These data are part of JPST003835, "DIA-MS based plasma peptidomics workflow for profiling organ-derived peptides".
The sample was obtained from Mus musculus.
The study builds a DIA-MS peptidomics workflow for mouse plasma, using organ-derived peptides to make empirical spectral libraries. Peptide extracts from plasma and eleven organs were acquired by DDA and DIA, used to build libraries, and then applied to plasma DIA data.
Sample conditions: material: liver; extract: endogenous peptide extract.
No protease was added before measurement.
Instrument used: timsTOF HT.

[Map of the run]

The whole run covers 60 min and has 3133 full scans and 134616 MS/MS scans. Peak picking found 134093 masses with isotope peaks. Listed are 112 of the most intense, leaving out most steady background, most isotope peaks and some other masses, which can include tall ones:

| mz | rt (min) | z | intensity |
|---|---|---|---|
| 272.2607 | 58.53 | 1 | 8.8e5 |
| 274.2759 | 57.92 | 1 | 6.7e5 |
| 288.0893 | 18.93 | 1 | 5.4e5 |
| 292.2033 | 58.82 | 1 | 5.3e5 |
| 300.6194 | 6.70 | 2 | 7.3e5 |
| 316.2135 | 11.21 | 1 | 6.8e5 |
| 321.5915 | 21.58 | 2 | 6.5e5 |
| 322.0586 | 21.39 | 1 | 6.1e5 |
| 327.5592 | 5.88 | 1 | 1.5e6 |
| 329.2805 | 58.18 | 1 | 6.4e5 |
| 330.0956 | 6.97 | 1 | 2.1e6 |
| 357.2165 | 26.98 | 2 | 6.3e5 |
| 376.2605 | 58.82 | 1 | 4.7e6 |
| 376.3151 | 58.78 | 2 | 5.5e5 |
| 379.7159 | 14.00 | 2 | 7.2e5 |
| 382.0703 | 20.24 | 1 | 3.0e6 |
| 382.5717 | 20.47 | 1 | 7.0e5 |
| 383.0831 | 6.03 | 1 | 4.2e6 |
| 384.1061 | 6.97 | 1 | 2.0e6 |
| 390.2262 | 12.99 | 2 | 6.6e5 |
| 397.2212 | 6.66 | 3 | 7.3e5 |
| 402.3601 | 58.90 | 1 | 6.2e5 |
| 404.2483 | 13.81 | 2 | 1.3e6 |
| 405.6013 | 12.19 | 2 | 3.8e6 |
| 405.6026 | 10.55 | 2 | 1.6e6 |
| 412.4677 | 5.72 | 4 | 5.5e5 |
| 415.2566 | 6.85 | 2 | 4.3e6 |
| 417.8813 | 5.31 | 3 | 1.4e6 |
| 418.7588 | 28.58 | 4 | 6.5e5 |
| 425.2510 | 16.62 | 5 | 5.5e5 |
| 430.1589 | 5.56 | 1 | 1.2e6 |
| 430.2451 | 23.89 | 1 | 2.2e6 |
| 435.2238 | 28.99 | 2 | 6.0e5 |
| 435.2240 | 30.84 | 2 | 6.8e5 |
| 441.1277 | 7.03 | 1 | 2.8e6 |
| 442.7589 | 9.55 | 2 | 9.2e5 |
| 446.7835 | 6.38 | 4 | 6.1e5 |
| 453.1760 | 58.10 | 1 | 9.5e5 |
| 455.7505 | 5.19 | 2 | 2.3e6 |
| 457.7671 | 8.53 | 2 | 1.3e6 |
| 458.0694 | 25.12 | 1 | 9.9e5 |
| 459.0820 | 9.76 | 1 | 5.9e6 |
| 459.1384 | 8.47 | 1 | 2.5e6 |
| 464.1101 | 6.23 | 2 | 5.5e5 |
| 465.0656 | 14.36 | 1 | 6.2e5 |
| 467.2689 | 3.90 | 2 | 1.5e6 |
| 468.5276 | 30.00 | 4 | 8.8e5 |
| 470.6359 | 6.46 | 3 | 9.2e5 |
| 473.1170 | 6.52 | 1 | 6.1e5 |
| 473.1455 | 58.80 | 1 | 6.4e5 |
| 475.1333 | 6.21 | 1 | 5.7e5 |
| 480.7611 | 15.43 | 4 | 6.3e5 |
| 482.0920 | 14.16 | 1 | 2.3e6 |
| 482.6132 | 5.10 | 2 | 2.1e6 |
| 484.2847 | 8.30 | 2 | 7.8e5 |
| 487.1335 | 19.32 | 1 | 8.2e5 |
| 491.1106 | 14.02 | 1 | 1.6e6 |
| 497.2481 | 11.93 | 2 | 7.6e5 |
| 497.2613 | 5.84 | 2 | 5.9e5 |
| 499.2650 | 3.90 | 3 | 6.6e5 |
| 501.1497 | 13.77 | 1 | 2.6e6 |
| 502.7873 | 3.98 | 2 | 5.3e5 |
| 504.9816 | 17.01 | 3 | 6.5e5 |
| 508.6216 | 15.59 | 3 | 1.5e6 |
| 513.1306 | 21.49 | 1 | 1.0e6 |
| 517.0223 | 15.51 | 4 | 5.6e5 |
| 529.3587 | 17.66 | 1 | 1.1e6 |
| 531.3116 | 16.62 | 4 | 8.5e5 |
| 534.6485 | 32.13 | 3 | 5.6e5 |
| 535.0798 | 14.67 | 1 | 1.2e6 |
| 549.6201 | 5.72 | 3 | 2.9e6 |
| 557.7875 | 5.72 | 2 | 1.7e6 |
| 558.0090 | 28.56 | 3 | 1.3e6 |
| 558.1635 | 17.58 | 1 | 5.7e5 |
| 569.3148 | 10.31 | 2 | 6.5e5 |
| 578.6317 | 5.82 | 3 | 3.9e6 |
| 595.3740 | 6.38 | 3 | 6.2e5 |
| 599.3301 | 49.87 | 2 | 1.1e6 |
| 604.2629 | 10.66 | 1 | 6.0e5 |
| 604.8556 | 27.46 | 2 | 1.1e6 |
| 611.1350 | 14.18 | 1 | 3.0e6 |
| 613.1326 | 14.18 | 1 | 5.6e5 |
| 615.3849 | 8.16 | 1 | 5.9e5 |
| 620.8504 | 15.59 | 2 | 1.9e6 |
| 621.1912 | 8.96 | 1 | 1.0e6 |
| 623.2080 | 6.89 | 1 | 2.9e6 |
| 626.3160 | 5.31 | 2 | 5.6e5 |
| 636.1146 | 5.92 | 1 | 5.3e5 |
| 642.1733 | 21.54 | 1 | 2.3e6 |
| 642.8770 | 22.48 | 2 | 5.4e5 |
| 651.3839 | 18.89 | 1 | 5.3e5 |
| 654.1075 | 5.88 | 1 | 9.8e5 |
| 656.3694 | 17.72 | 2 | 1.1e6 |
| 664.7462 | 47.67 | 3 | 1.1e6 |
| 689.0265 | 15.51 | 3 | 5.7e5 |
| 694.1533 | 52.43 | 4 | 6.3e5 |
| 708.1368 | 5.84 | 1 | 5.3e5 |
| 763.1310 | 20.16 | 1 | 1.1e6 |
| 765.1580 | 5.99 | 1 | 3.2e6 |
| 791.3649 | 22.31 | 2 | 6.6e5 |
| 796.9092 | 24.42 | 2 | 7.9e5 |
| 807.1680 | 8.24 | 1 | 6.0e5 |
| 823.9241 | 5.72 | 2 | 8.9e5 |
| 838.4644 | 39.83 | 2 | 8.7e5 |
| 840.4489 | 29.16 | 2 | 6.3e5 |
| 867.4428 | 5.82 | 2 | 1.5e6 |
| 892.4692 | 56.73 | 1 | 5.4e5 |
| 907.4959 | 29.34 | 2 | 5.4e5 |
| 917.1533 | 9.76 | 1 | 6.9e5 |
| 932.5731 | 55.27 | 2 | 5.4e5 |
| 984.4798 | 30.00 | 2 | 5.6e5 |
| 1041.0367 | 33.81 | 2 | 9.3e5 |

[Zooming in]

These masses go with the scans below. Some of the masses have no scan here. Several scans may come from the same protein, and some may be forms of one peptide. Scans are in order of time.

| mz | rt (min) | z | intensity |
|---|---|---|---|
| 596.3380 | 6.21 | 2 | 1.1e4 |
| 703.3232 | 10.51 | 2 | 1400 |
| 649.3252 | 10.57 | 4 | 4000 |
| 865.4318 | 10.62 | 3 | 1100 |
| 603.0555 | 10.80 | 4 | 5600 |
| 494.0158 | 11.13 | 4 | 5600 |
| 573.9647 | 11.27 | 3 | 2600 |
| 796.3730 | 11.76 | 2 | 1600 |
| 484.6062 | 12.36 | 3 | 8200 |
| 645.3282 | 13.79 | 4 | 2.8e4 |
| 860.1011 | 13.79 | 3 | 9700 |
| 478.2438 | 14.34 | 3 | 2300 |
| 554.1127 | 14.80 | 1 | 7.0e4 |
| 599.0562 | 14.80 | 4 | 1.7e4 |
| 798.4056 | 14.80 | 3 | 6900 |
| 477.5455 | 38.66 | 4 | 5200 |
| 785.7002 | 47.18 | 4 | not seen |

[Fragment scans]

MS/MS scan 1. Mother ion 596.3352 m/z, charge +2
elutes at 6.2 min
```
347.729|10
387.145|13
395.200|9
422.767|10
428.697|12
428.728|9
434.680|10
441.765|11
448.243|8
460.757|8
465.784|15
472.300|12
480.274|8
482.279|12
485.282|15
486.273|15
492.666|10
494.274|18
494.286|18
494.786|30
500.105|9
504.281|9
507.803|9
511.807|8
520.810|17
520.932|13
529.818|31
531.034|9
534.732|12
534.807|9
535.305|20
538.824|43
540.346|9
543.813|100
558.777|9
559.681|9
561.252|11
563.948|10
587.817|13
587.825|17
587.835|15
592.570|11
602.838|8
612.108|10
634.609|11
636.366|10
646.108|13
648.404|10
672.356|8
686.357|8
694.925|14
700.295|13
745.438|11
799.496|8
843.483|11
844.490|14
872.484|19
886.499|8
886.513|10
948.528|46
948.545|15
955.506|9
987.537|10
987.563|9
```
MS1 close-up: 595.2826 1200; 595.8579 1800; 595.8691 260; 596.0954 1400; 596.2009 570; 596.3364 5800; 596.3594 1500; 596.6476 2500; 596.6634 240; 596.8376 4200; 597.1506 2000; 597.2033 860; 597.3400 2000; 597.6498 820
Ion assignments: 494.27 -> b(9)++, 529.82 -> y(10)-H2O++, 534.81 -> b(10)-H2O++, 535.31 -> b(10)-NH3++, 538.82 -> y(10)++, 543.81 -> b(10)++, 587.82 -> prec-NH3++, 648.40 -> y(6), 672.36 -> b(6), 886.50 -> b(8), 948.53 -> y(9), 987.54 -> b(9)
Sequences that fit:
1. DKGDKKTITVS | 99%
Protein: 3-ketoacyl-CoA thiolase A, peroxisomal (Acaa1a, Q921H8) (or a close relative)

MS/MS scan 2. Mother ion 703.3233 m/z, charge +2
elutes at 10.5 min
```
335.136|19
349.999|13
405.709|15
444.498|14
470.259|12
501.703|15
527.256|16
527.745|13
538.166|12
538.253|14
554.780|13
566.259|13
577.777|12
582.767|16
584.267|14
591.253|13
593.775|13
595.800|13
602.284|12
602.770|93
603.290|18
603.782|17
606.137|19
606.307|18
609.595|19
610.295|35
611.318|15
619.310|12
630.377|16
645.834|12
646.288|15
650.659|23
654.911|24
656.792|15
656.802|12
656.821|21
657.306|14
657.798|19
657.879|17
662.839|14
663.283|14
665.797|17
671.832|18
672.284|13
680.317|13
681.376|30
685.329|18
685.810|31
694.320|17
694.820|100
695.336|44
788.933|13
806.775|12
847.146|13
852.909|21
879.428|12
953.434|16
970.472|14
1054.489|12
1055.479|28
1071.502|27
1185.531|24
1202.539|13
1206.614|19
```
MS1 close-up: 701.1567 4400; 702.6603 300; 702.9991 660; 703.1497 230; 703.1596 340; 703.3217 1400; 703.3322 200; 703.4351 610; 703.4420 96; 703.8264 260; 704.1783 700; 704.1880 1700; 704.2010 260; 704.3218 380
Ion assignments: 335.14 -> y(3), 527.26 -> b(10)-H2O++, 527.75 -> b(10)-NH3++, 656.80 -> b(12)-H2O++, 657.31 -> b(12)-NH3++, 665.80 -> b(12)++, 685.33 -> b(6), 694.32 -> prec-H2O++, 694.82 -> prec-NH3++, 953.43 -> b(9)-NH3, 970.47 -> b(9), 1054.49 -> b(10)-NH3, 1071.50 -> b(10), 1185.53 -> b(11)-NH3, 1202.54 -> b(11)
Sequences that fit:
1. QDEGVRPSTTMQG | 90%
Protein: 3-ketoacyl-CoA thiolase A, peroxisomal (Acaa1a, Q921H8) (or a close relative)

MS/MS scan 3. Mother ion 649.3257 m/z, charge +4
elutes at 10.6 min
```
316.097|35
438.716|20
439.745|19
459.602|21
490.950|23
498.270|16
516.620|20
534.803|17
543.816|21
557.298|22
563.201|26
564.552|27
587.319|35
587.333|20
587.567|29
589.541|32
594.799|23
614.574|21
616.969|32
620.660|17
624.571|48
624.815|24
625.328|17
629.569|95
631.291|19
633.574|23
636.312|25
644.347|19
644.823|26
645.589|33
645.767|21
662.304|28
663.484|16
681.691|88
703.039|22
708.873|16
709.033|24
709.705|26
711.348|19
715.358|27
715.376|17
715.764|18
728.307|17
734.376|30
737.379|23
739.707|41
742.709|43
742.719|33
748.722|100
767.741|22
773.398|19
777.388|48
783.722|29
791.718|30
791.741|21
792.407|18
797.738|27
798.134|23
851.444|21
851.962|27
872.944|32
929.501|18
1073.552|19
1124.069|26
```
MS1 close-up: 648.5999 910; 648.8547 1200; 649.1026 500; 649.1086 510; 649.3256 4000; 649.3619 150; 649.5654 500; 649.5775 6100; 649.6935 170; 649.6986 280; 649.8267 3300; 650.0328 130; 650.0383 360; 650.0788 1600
Ion assignments: 543.82 -> b(10)++, 587.33 -> b(11)++, 644.82 -> prec-H2O++++, 708.87 -> b(13)++, 748.72 -> b(21)+++, 773.40 -> b(14)++, 797.74 -> b(22)+++, 851.44 -> b(16)++, 929.50 -> b(17)++
Sequences that fit:
1. DKGDKKTITVSQDEGVRPSTTM[Oxidation]QG | 90%
Protein: 3-ketoacyl-CoA thiolase A, peroxisomal (Acaa1a, Q921H8) (or a close relative)

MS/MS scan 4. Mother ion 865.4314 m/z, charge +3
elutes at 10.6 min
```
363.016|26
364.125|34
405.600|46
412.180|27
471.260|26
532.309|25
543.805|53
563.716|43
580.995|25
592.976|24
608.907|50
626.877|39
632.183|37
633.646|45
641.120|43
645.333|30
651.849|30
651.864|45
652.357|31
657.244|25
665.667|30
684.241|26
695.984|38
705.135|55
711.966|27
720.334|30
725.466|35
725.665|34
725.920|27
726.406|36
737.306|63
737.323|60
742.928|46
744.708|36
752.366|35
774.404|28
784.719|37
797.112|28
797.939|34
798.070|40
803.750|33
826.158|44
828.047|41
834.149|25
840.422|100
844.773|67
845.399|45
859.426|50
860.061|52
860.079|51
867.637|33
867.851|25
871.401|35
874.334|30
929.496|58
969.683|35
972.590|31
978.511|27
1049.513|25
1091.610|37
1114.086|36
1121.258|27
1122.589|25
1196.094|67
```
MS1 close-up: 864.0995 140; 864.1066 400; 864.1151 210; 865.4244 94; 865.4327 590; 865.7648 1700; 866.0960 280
Ion assignments: 543.81 -> b(10)++, 737.31 -> y(7), 859.43 -> prec-H2O+++, 929.50 -> b(17)++, 1049.51 -> y(10), 1122.59 -> b(21)++, 1196.09 -> b(22)++
Sequences that fit:
1. DKGDKKTITVSQDEGVRPSTTM[Oxidation]QG | 60%
Protein: 3-ketoacyl-CoA thiolase A, peroxisomal (Acaa1a, Q921H8) (or a close relative), if the peptide is right

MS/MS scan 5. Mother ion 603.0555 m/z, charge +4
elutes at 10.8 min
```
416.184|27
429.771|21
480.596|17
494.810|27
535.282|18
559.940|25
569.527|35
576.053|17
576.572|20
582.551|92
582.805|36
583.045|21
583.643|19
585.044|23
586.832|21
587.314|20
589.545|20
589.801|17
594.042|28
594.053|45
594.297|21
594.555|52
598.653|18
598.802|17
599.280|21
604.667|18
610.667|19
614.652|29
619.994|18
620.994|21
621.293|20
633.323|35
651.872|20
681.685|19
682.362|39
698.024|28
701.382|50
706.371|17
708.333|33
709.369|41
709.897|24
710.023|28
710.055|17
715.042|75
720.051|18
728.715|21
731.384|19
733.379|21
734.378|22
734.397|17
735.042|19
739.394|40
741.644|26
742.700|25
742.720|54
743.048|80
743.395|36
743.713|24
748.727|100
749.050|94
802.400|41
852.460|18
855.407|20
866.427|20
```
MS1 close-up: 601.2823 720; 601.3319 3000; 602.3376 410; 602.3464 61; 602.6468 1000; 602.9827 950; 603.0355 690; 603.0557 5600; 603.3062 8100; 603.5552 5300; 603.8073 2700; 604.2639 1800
Ion assignments: 416.18 -> b(4), 598.80 -> prec-NH3++++, 619.99 -> b(17)+++, 708.33 -> y(6), 715.04 -> b(20)+++, 748.73 -> b(21)+++
Sequences that fit:
1. DKGDKKTITVSQDEGVRPSTTM[Oxidation] | 60%
Protein: 3-ketoacyl-CoA thiolase A, peroxisomal (Acaa1a, Q921H8) (or a close relative), if the peptide is right

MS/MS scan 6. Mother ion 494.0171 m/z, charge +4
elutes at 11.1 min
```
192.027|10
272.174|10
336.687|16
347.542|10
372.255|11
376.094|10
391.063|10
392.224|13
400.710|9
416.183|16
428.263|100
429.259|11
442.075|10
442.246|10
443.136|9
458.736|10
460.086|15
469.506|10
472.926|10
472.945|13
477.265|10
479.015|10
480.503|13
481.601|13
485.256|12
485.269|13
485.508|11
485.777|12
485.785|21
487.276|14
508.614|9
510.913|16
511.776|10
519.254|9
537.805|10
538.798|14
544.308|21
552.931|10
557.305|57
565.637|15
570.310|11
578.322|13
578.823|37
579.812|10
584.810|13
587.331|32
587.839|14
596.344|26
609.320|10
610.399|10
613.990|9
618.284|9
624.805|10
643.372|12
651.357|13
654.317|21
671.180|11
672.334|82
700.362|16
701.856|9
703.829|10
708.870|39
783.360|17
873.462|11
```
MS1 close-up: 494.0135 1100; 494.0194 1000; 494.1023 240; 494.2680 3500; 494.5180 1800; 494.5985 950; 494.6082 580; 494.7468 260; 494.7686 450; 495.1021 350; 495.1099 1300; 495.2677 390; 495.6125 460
Ion assignments: 272.17 -> y(2), 336.69 -> b(6)++, 416.18 -> b(4), 428.26 -> y(4), 442.25 -> int EGVR, 477.27 -> y(13)+++, 485.27 -> b(9)-H2O++, 557.31 -> y(5), 578.32 -> b(11)-H2O++, 578.82 -> b(11)-NH3++, 587.33 -> b(11)++, 651.36 -> b(12)++, 654.32 -> y(6)-H2O, 672.33 -> y(6), 700.36 -> b(13)-NH3++, 708.87 -> b(13)++, 783.36 -> y(7)-NH3
Sequences that fit:
1. DKGDKKTITVSQDEGVRP | 90%
Protein: 3-ketoacyl-CoA thiolase A, peroxisomal (Acaa1a, Q921H8) (or a close relative)

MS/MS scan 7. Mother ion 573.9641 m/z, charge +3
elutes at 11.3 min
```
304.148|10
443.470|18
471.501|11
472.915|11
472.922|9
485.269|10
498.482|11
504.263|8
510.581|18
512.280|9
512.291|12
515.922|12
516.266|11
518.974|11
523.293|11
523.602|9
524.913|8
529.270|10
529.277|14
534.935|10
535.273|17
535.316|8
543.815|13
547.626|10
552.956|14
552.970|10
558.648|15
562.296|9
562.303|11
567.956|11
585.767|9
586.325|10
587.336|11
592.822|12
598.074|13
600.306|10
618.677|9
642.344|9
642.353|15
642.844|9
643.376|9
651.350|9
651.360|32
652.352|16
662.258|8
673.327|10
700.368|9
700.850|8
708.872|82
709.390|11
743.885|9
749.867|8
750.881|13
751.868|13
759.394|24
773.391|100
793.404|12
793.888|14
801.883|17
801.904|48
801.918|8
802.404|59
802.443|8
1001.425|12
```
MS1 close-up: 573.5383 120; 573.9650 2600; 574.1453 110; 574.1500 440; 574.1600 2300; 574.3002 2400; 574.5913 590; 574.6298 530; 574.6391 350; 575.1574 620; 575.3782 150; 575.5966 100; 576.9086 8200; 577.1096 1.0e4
Against scan 6, the neutral mass is about 253.17 Da lighter. Recurring here: scan 6's b(11)++, b(12)++ and b(13)++.
Ion assignments: 304.15 -> y(3), 485.27 -> b(9)-H2O++, 543.82 -> b(10)++, 567.96 -> prec-H2O+++, 587.34 -> b(11)++, 642.35 -> b(12)-H2O++, 642.84 -> b(12)-NH3++, 651.36 -> b(12)++, 700.37 -> b(13)-NH3++, 708.87 -> b(13)++, 773.39 -> b(14)++, 793.40 -> b(15)-NH3++, 801.90 -> b(15)++, 802.40 -> b(15)++ iso1
Sequences that fit:
1. DKGDKKTITVSQDEGV | 90%
Protein: 3-ketoacyl-CoA thiolase A, peroxisomal (Acaa1a, Q921H8) (or a close relative)

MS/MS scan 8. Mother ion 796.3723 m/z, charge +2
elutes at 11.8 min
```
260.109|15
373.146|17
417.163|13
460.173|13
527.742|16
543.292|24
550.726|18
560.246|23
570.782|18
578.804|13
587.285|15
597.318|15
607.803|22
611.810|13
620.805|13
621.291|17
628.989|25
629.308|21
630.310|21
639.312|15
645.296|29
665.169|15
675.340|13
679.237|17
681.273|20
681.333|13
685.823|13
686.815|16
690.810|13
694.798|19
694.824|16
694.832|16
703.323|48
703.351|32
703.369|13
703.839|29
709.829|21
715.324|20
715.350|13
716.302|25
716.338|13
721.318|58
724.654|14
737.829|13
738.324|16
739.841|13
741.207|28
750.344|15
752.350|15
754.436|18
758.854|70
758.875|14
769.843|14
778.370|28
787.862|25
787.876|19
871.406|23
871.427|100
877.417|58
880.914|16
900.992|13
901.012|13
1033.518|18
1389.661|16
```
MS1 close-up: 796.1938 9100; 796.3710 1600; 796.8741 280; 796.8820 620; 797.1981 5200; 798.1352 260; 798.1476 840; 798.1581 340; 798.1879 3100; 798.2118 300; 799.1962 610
Ion assignments: 629.31 -> b(12)++, 685.82 -> b(13)-H2O++, 694.82 -> b(13)++, 703.32 -> y(13)++, 715.32 -> b(7), 721.32 -> y(7), 737.83 -> y(14)-H2O++, 738.32 -> y(14)-NH3++, 750.34 -> b(14)-NH3++, 758.85 -> b(14)++, 787.86 -> prec-NH3++, 871.43 -> b(8), 877.42 -> y(8), 1033.52 -> y(10)
Sequences that fit:
1. VSQDEGVRPSTTMQG | 99%
Protein: 3-ketoacyl-CoA thiolase A, peroxisomal (Acaa1a, Q921H8) (or a close relative)

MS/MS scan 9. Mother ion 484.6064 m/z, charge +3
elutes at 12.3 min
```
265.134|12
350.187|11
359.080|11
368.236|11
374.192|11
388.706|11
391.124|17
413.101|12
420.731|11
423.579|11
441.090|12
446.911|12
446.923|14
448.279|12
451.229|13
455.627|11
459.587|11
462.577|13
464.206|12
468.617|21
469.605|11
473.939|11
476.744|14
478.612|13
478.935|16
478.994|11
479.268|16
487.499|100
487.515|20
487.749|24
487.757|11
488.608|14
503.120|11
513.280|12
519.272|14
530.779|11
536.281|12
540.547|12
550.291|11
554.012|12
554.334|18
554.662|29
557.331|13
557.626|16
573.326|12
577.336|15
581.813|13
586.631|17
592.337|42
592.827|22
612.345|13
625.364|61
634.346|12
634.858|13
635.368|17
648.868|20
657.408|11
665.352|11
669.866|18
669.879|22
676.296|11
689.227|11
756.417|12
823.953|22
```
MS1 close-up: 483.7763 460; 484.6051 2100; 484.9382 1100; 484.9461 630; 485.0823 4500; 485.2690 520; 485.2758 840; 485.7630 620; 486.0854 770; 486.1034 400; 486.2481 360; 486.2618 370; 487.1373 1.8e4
Ion assignments: 350.19 -> b(7)++, 368.24 -> y(3), 420.73 -> y(8)++, 446.92 -> y(13)+++, 478.94 -> prec-NH3+++, 479.27 -> prec-NH3+++ iso1, 577.34 -> y(11)++, 612.35 -> b(6), 625.36 -> y(6), 648.87 -> b(13)++, 669.88 -> y(13)++
Sequences that fit:
1. [Acetyl]-AANKGKSQGSLVLH | 99%
Protein: Ras-related protein Ral-B (Ralb, Q9JIW9)

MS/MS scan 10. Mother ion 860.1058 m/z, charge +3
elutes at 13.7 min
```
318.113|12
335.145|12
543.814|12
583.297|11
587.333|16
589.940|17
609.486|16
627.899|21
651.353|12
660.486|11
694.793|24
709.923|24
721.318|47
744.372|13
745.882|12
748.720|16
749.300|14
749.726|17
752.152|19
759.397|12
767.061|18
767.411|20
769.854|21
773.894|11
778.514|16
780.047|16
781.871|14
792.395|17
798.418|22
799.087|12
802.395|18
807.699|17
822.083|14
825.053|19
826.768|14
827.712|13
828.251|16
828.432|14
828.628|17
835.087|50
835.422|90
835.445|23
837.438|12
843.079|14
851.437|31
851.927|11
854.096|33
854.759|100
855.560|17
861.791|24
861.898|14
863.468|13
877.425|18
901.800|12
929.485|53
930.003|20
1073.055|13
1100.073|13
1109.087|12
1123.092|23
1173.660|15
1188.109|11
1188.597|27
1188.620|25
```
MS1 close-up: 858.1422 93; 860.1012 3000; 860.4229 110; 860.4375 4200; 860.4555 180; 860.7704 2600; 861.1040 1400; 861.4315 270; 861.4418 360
Against scan 3, the neutral mass is about 15.98 Da lighter. Shared peaks include scan 3's b(10)++, b(11)++, b(16)++ and b(17)++.
Ion assignments: 318.11 -> y(3)-NH3, 335.15 -> y(3), 543.81 -> b(10)++, 587.33 -> b(11)++, 651.35 -> b(12)++, 721.32 -> y(7), 851.44 -> b(16)++, 854.10 -> prec-H2O+++, 877.43 -> y(8), 929.49 -> b(17)++, 1073.06 -> y(20)-H2O++, 1173.66 -> b(11), 1188.11 -> b(22)++, 1188.62 -> b(22)++ iso1
Sequences that fit:
1. DKGDKKTITVSQDEGVRPSTTMQG | 90%
Protein: 3-ketoacyl-CoA thiolase A, peroxisomal (Acaa1a, Q921H8) (or a close relative)

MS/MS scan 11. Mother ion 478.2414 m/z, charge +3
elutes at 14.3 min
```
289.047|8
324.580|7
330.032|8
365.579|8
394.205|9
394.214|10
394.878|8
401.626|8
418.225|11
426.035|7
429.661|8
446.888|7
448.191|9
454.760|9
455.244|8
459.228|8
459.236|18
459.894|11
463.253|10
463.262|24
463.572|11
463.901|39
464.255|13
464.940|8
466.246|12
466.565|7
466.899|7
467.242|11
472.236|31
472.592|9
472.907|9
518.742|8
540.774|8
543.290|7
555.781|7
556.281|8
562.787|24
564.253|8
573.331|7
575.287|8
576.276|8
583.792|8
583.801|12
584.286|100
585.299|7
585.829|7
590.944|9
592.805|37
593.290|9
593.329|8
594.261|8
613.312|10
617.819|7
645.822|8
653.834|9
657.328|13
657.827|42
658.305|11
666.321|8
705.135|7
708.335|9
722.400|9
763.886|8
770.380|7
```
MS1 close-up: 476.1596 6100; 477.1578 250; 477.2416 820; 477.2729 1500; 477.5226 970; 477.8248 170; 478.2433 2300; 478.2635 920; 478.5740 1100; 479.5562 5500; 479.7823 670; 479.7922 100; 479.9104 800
Ion assignments: 463.26 -> y(7)++, 466.25 -> y(4), 472.24 -> prec-H2O+++, 540.77 -> y(9)-NH3++, 583.79 -> y(10)-H2O++, 584.29 -> y(10)-NH3++, 592.81 -> y(10)++, 613.31 -> y(5), 657.33 -> y(11)-H2O++, 657.83 -> y(11)-NH3++
Sequences that fit:
1. TFSGDRRFSRFG | 90%
Protein: Phosphatidylinositol-glycan-specific phospholipase D (Gpld1, O70362)

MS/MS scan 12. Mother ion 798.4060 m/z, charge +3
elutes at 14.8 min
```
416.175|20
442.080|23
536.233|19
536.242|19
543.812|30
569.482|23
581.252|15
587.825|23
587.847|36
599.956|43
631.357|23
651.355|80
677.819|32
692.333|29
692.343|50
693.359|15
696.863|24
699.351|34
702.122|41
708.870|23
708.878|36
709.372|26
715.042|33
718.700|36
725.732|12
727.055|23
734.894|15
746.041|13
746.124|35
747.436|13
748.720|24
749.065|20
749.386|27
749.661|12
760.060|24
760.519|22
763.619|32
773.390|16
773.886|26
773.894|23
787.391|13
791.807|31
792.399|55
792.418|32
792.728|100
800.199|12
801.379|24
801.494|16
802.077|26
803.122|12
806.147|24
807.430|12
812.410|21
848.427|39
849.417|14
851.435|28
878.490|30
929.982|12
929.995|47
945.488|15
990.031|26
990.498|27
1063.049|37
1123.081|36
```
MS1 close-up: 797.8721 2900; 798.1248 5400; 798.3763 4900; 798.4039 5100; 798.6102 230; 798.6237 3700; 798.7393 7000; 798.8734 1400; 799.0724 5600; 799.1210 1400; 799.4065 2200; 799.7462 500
Against scan 10, the neutral mass is about 185.10 Da lighter. Shared peaks include scan 10's b(10)++, b(12)++ and b(16)++.
Ion assignments: 416.18 -> b(4), 536.24 -> y(5), 543.81 -> b(10)++, 651.36 -> b(12)++, 692.34 -> y(6), 708.87 -> b(13)++, 709.37 -> b(13)++ iso1, 760.06 -> y(21)+++, 773.39 -> b(14)++, 773.89 -> b(14)++ iso1, 773.89 -> b(14)++ iso1, 792.40 -> prec-H2O+++, 792.73 -> prec-NH3+++, 848.43 -> y(8), 851.44 -> b(16)++, 1063.05 -> b(20)-H2O++
Sequences that fit:
1. DKGDKKTITVSQDEGVRPSTTM | 90%
Protein: 3-ketoacyl-CoA thiolase A, peroxisomal (Acaa1a, Q921H8) (or a close relative)

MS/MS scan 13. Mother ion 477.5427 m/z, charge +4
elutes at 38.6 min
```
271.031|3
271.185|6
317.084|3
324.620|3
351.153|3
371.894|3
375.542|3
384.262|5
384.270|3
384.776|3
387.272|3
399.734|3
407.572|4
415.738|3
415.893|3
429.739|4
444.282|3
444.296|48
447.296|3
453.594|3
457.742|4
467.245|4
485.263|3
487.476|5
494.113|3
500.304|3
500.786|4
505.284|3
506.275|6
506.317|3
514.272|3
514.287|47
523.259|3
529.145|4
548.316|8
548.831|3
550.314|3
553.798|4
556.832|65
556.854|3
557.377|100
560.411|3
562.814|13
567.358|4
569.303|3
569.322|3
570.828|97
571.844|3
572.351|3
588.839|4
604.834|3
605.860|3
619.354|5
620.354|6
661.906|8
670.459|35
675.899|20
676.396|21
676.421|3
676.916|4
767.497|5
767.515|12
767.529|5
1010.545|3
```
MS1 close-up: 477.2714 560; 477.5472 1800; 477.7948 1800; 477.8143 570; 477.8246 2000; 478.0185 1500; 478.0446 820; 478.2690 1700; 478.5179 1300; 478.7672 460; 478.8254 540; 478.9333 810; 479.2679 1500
Ion assignments: 384.26 -> y(7)++, 387.27 -> y(3), 444.30 -> y(4), 505.28 -> b(9)-H2O++, 514.29 -> b(9)++, 557.38 -> y(5), 570.83 -> b(10)++, 619.35 -> b(11)++, 670.46 -> y(6), 675.90 -> b(12)++, 676.40 -> b(12)++ iso1, 767.52 -> y(7), 1010.55 -> b(9)-NH3
Sequences that fit:
1. RRSKAEELGLPILGVLR | 90%
Protein: 3-ketoacyl-CoA thiolase A, peroxisomal (Acaa1a, Q921H8) (or a close relative)

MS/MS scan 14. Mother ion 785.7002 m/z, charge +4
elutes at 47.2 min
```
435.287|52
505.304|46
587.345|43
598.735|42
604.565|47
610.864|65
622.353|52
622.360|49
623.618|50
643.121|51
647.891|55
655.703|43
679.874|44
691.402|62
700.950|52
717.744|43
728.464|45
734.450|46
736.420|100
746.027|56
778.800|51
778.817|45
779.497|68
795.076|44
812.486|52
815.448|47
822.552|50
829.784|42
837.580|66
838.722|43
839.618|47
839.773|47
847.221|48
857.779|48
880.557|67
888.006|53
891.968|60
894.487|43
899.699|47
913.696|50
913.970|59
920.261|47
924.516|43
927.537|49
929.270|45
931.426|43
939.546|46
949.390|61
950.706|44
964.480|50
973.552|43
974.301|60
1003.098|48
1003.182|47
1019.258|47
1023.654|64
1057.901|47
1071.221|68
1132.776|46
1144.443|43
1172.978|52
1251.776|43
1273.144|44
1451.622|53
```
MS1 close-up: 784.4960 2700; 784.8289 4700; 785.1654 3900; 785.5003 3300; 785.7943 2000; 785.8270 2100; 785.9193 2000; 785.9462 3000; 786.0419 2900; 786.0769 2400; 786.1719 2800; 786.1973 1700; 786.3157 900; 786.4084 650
Ion assignments: -
Sequences that fit: not identified

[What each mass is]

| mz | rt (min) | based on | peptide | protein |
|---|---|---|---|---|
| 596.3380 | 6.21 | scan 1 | DKGDKKTITVS | Acaa1a (or a close relative) |
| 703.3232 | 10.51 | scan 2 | QDEGVRPSTTMQG | Acaa1a (or a close relative) |
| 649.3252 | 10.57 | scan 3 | DKGDKKTITVSQDEGVRPSTTM[Oxidation]QG | Acaa1a (or a close relative) |
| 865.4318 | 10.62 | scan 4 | DKGDKKTITVSQDEGVRPSTTM[Oxidation]QG (uncertain) | Acaa1a (or a close relative), if the peptide is right |
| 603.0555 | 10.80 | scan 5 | DKGDKKTITVSQDEGVRPSTTM[Oxidation] (uncertain) | Acaa1a (or a close relative), if the peptide is right |
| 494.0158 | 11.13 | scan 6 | DKGDKKTITVSQDEGVRP | Acaa1a (or a close relative) |
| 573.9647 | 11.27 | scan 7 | DKGDKKTITVSQDEGV | Acaa1a (or a close relative) |
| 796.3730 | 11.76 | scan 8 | VSQDEGVRPSTTMQG | Acaa1a (or a close relative) |
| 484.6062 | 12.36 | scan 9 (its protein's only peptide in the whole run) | [Acetyl]-AANKGKSQGSLVLH | Ralb (rests on one peptide) |
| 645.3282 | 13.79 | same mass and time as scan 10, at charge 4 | DKGDKKTITVSQDEGVRPSTTMQG | Acaa1a (or a close relative) |
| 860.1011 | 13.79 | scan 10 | DKGDKKTITVSQDEGVRPSTTMQG | Acaa1a (or a close relative) |
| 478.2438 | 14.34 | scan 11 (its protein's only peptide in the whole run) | TFSGDRRFSRFG | Gpld1 (rests on one peptide) |
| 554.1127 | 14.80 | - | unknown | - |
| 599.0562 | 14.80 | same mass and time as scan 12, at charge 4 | DKGDKKTITVSQDEGVRPSTTM | Acaa1a (or a close relative) |
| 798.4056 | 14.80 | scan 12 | DKGDKKTITVSQDEGVRPSTTM | Acaa1a (or a close relative) |
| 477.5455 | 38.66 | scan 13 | RRSKAEELGLPILGVLR | Acaa1a (or a close relative) |
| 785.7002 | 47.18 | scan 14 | unknown | - |

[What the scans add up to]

- Scans 1, 2, 3, 6, 7, 8, 10, 12 and 13: 8 peptides of 3-ketoacyl-CoA thiolase A, peroxisomal (Acaa1a, Q921H8). These scans cover residues 233-256 and 289-305 of its 424 residues. Each could also come from a close relative. Scans 4 and 5 may belong here too.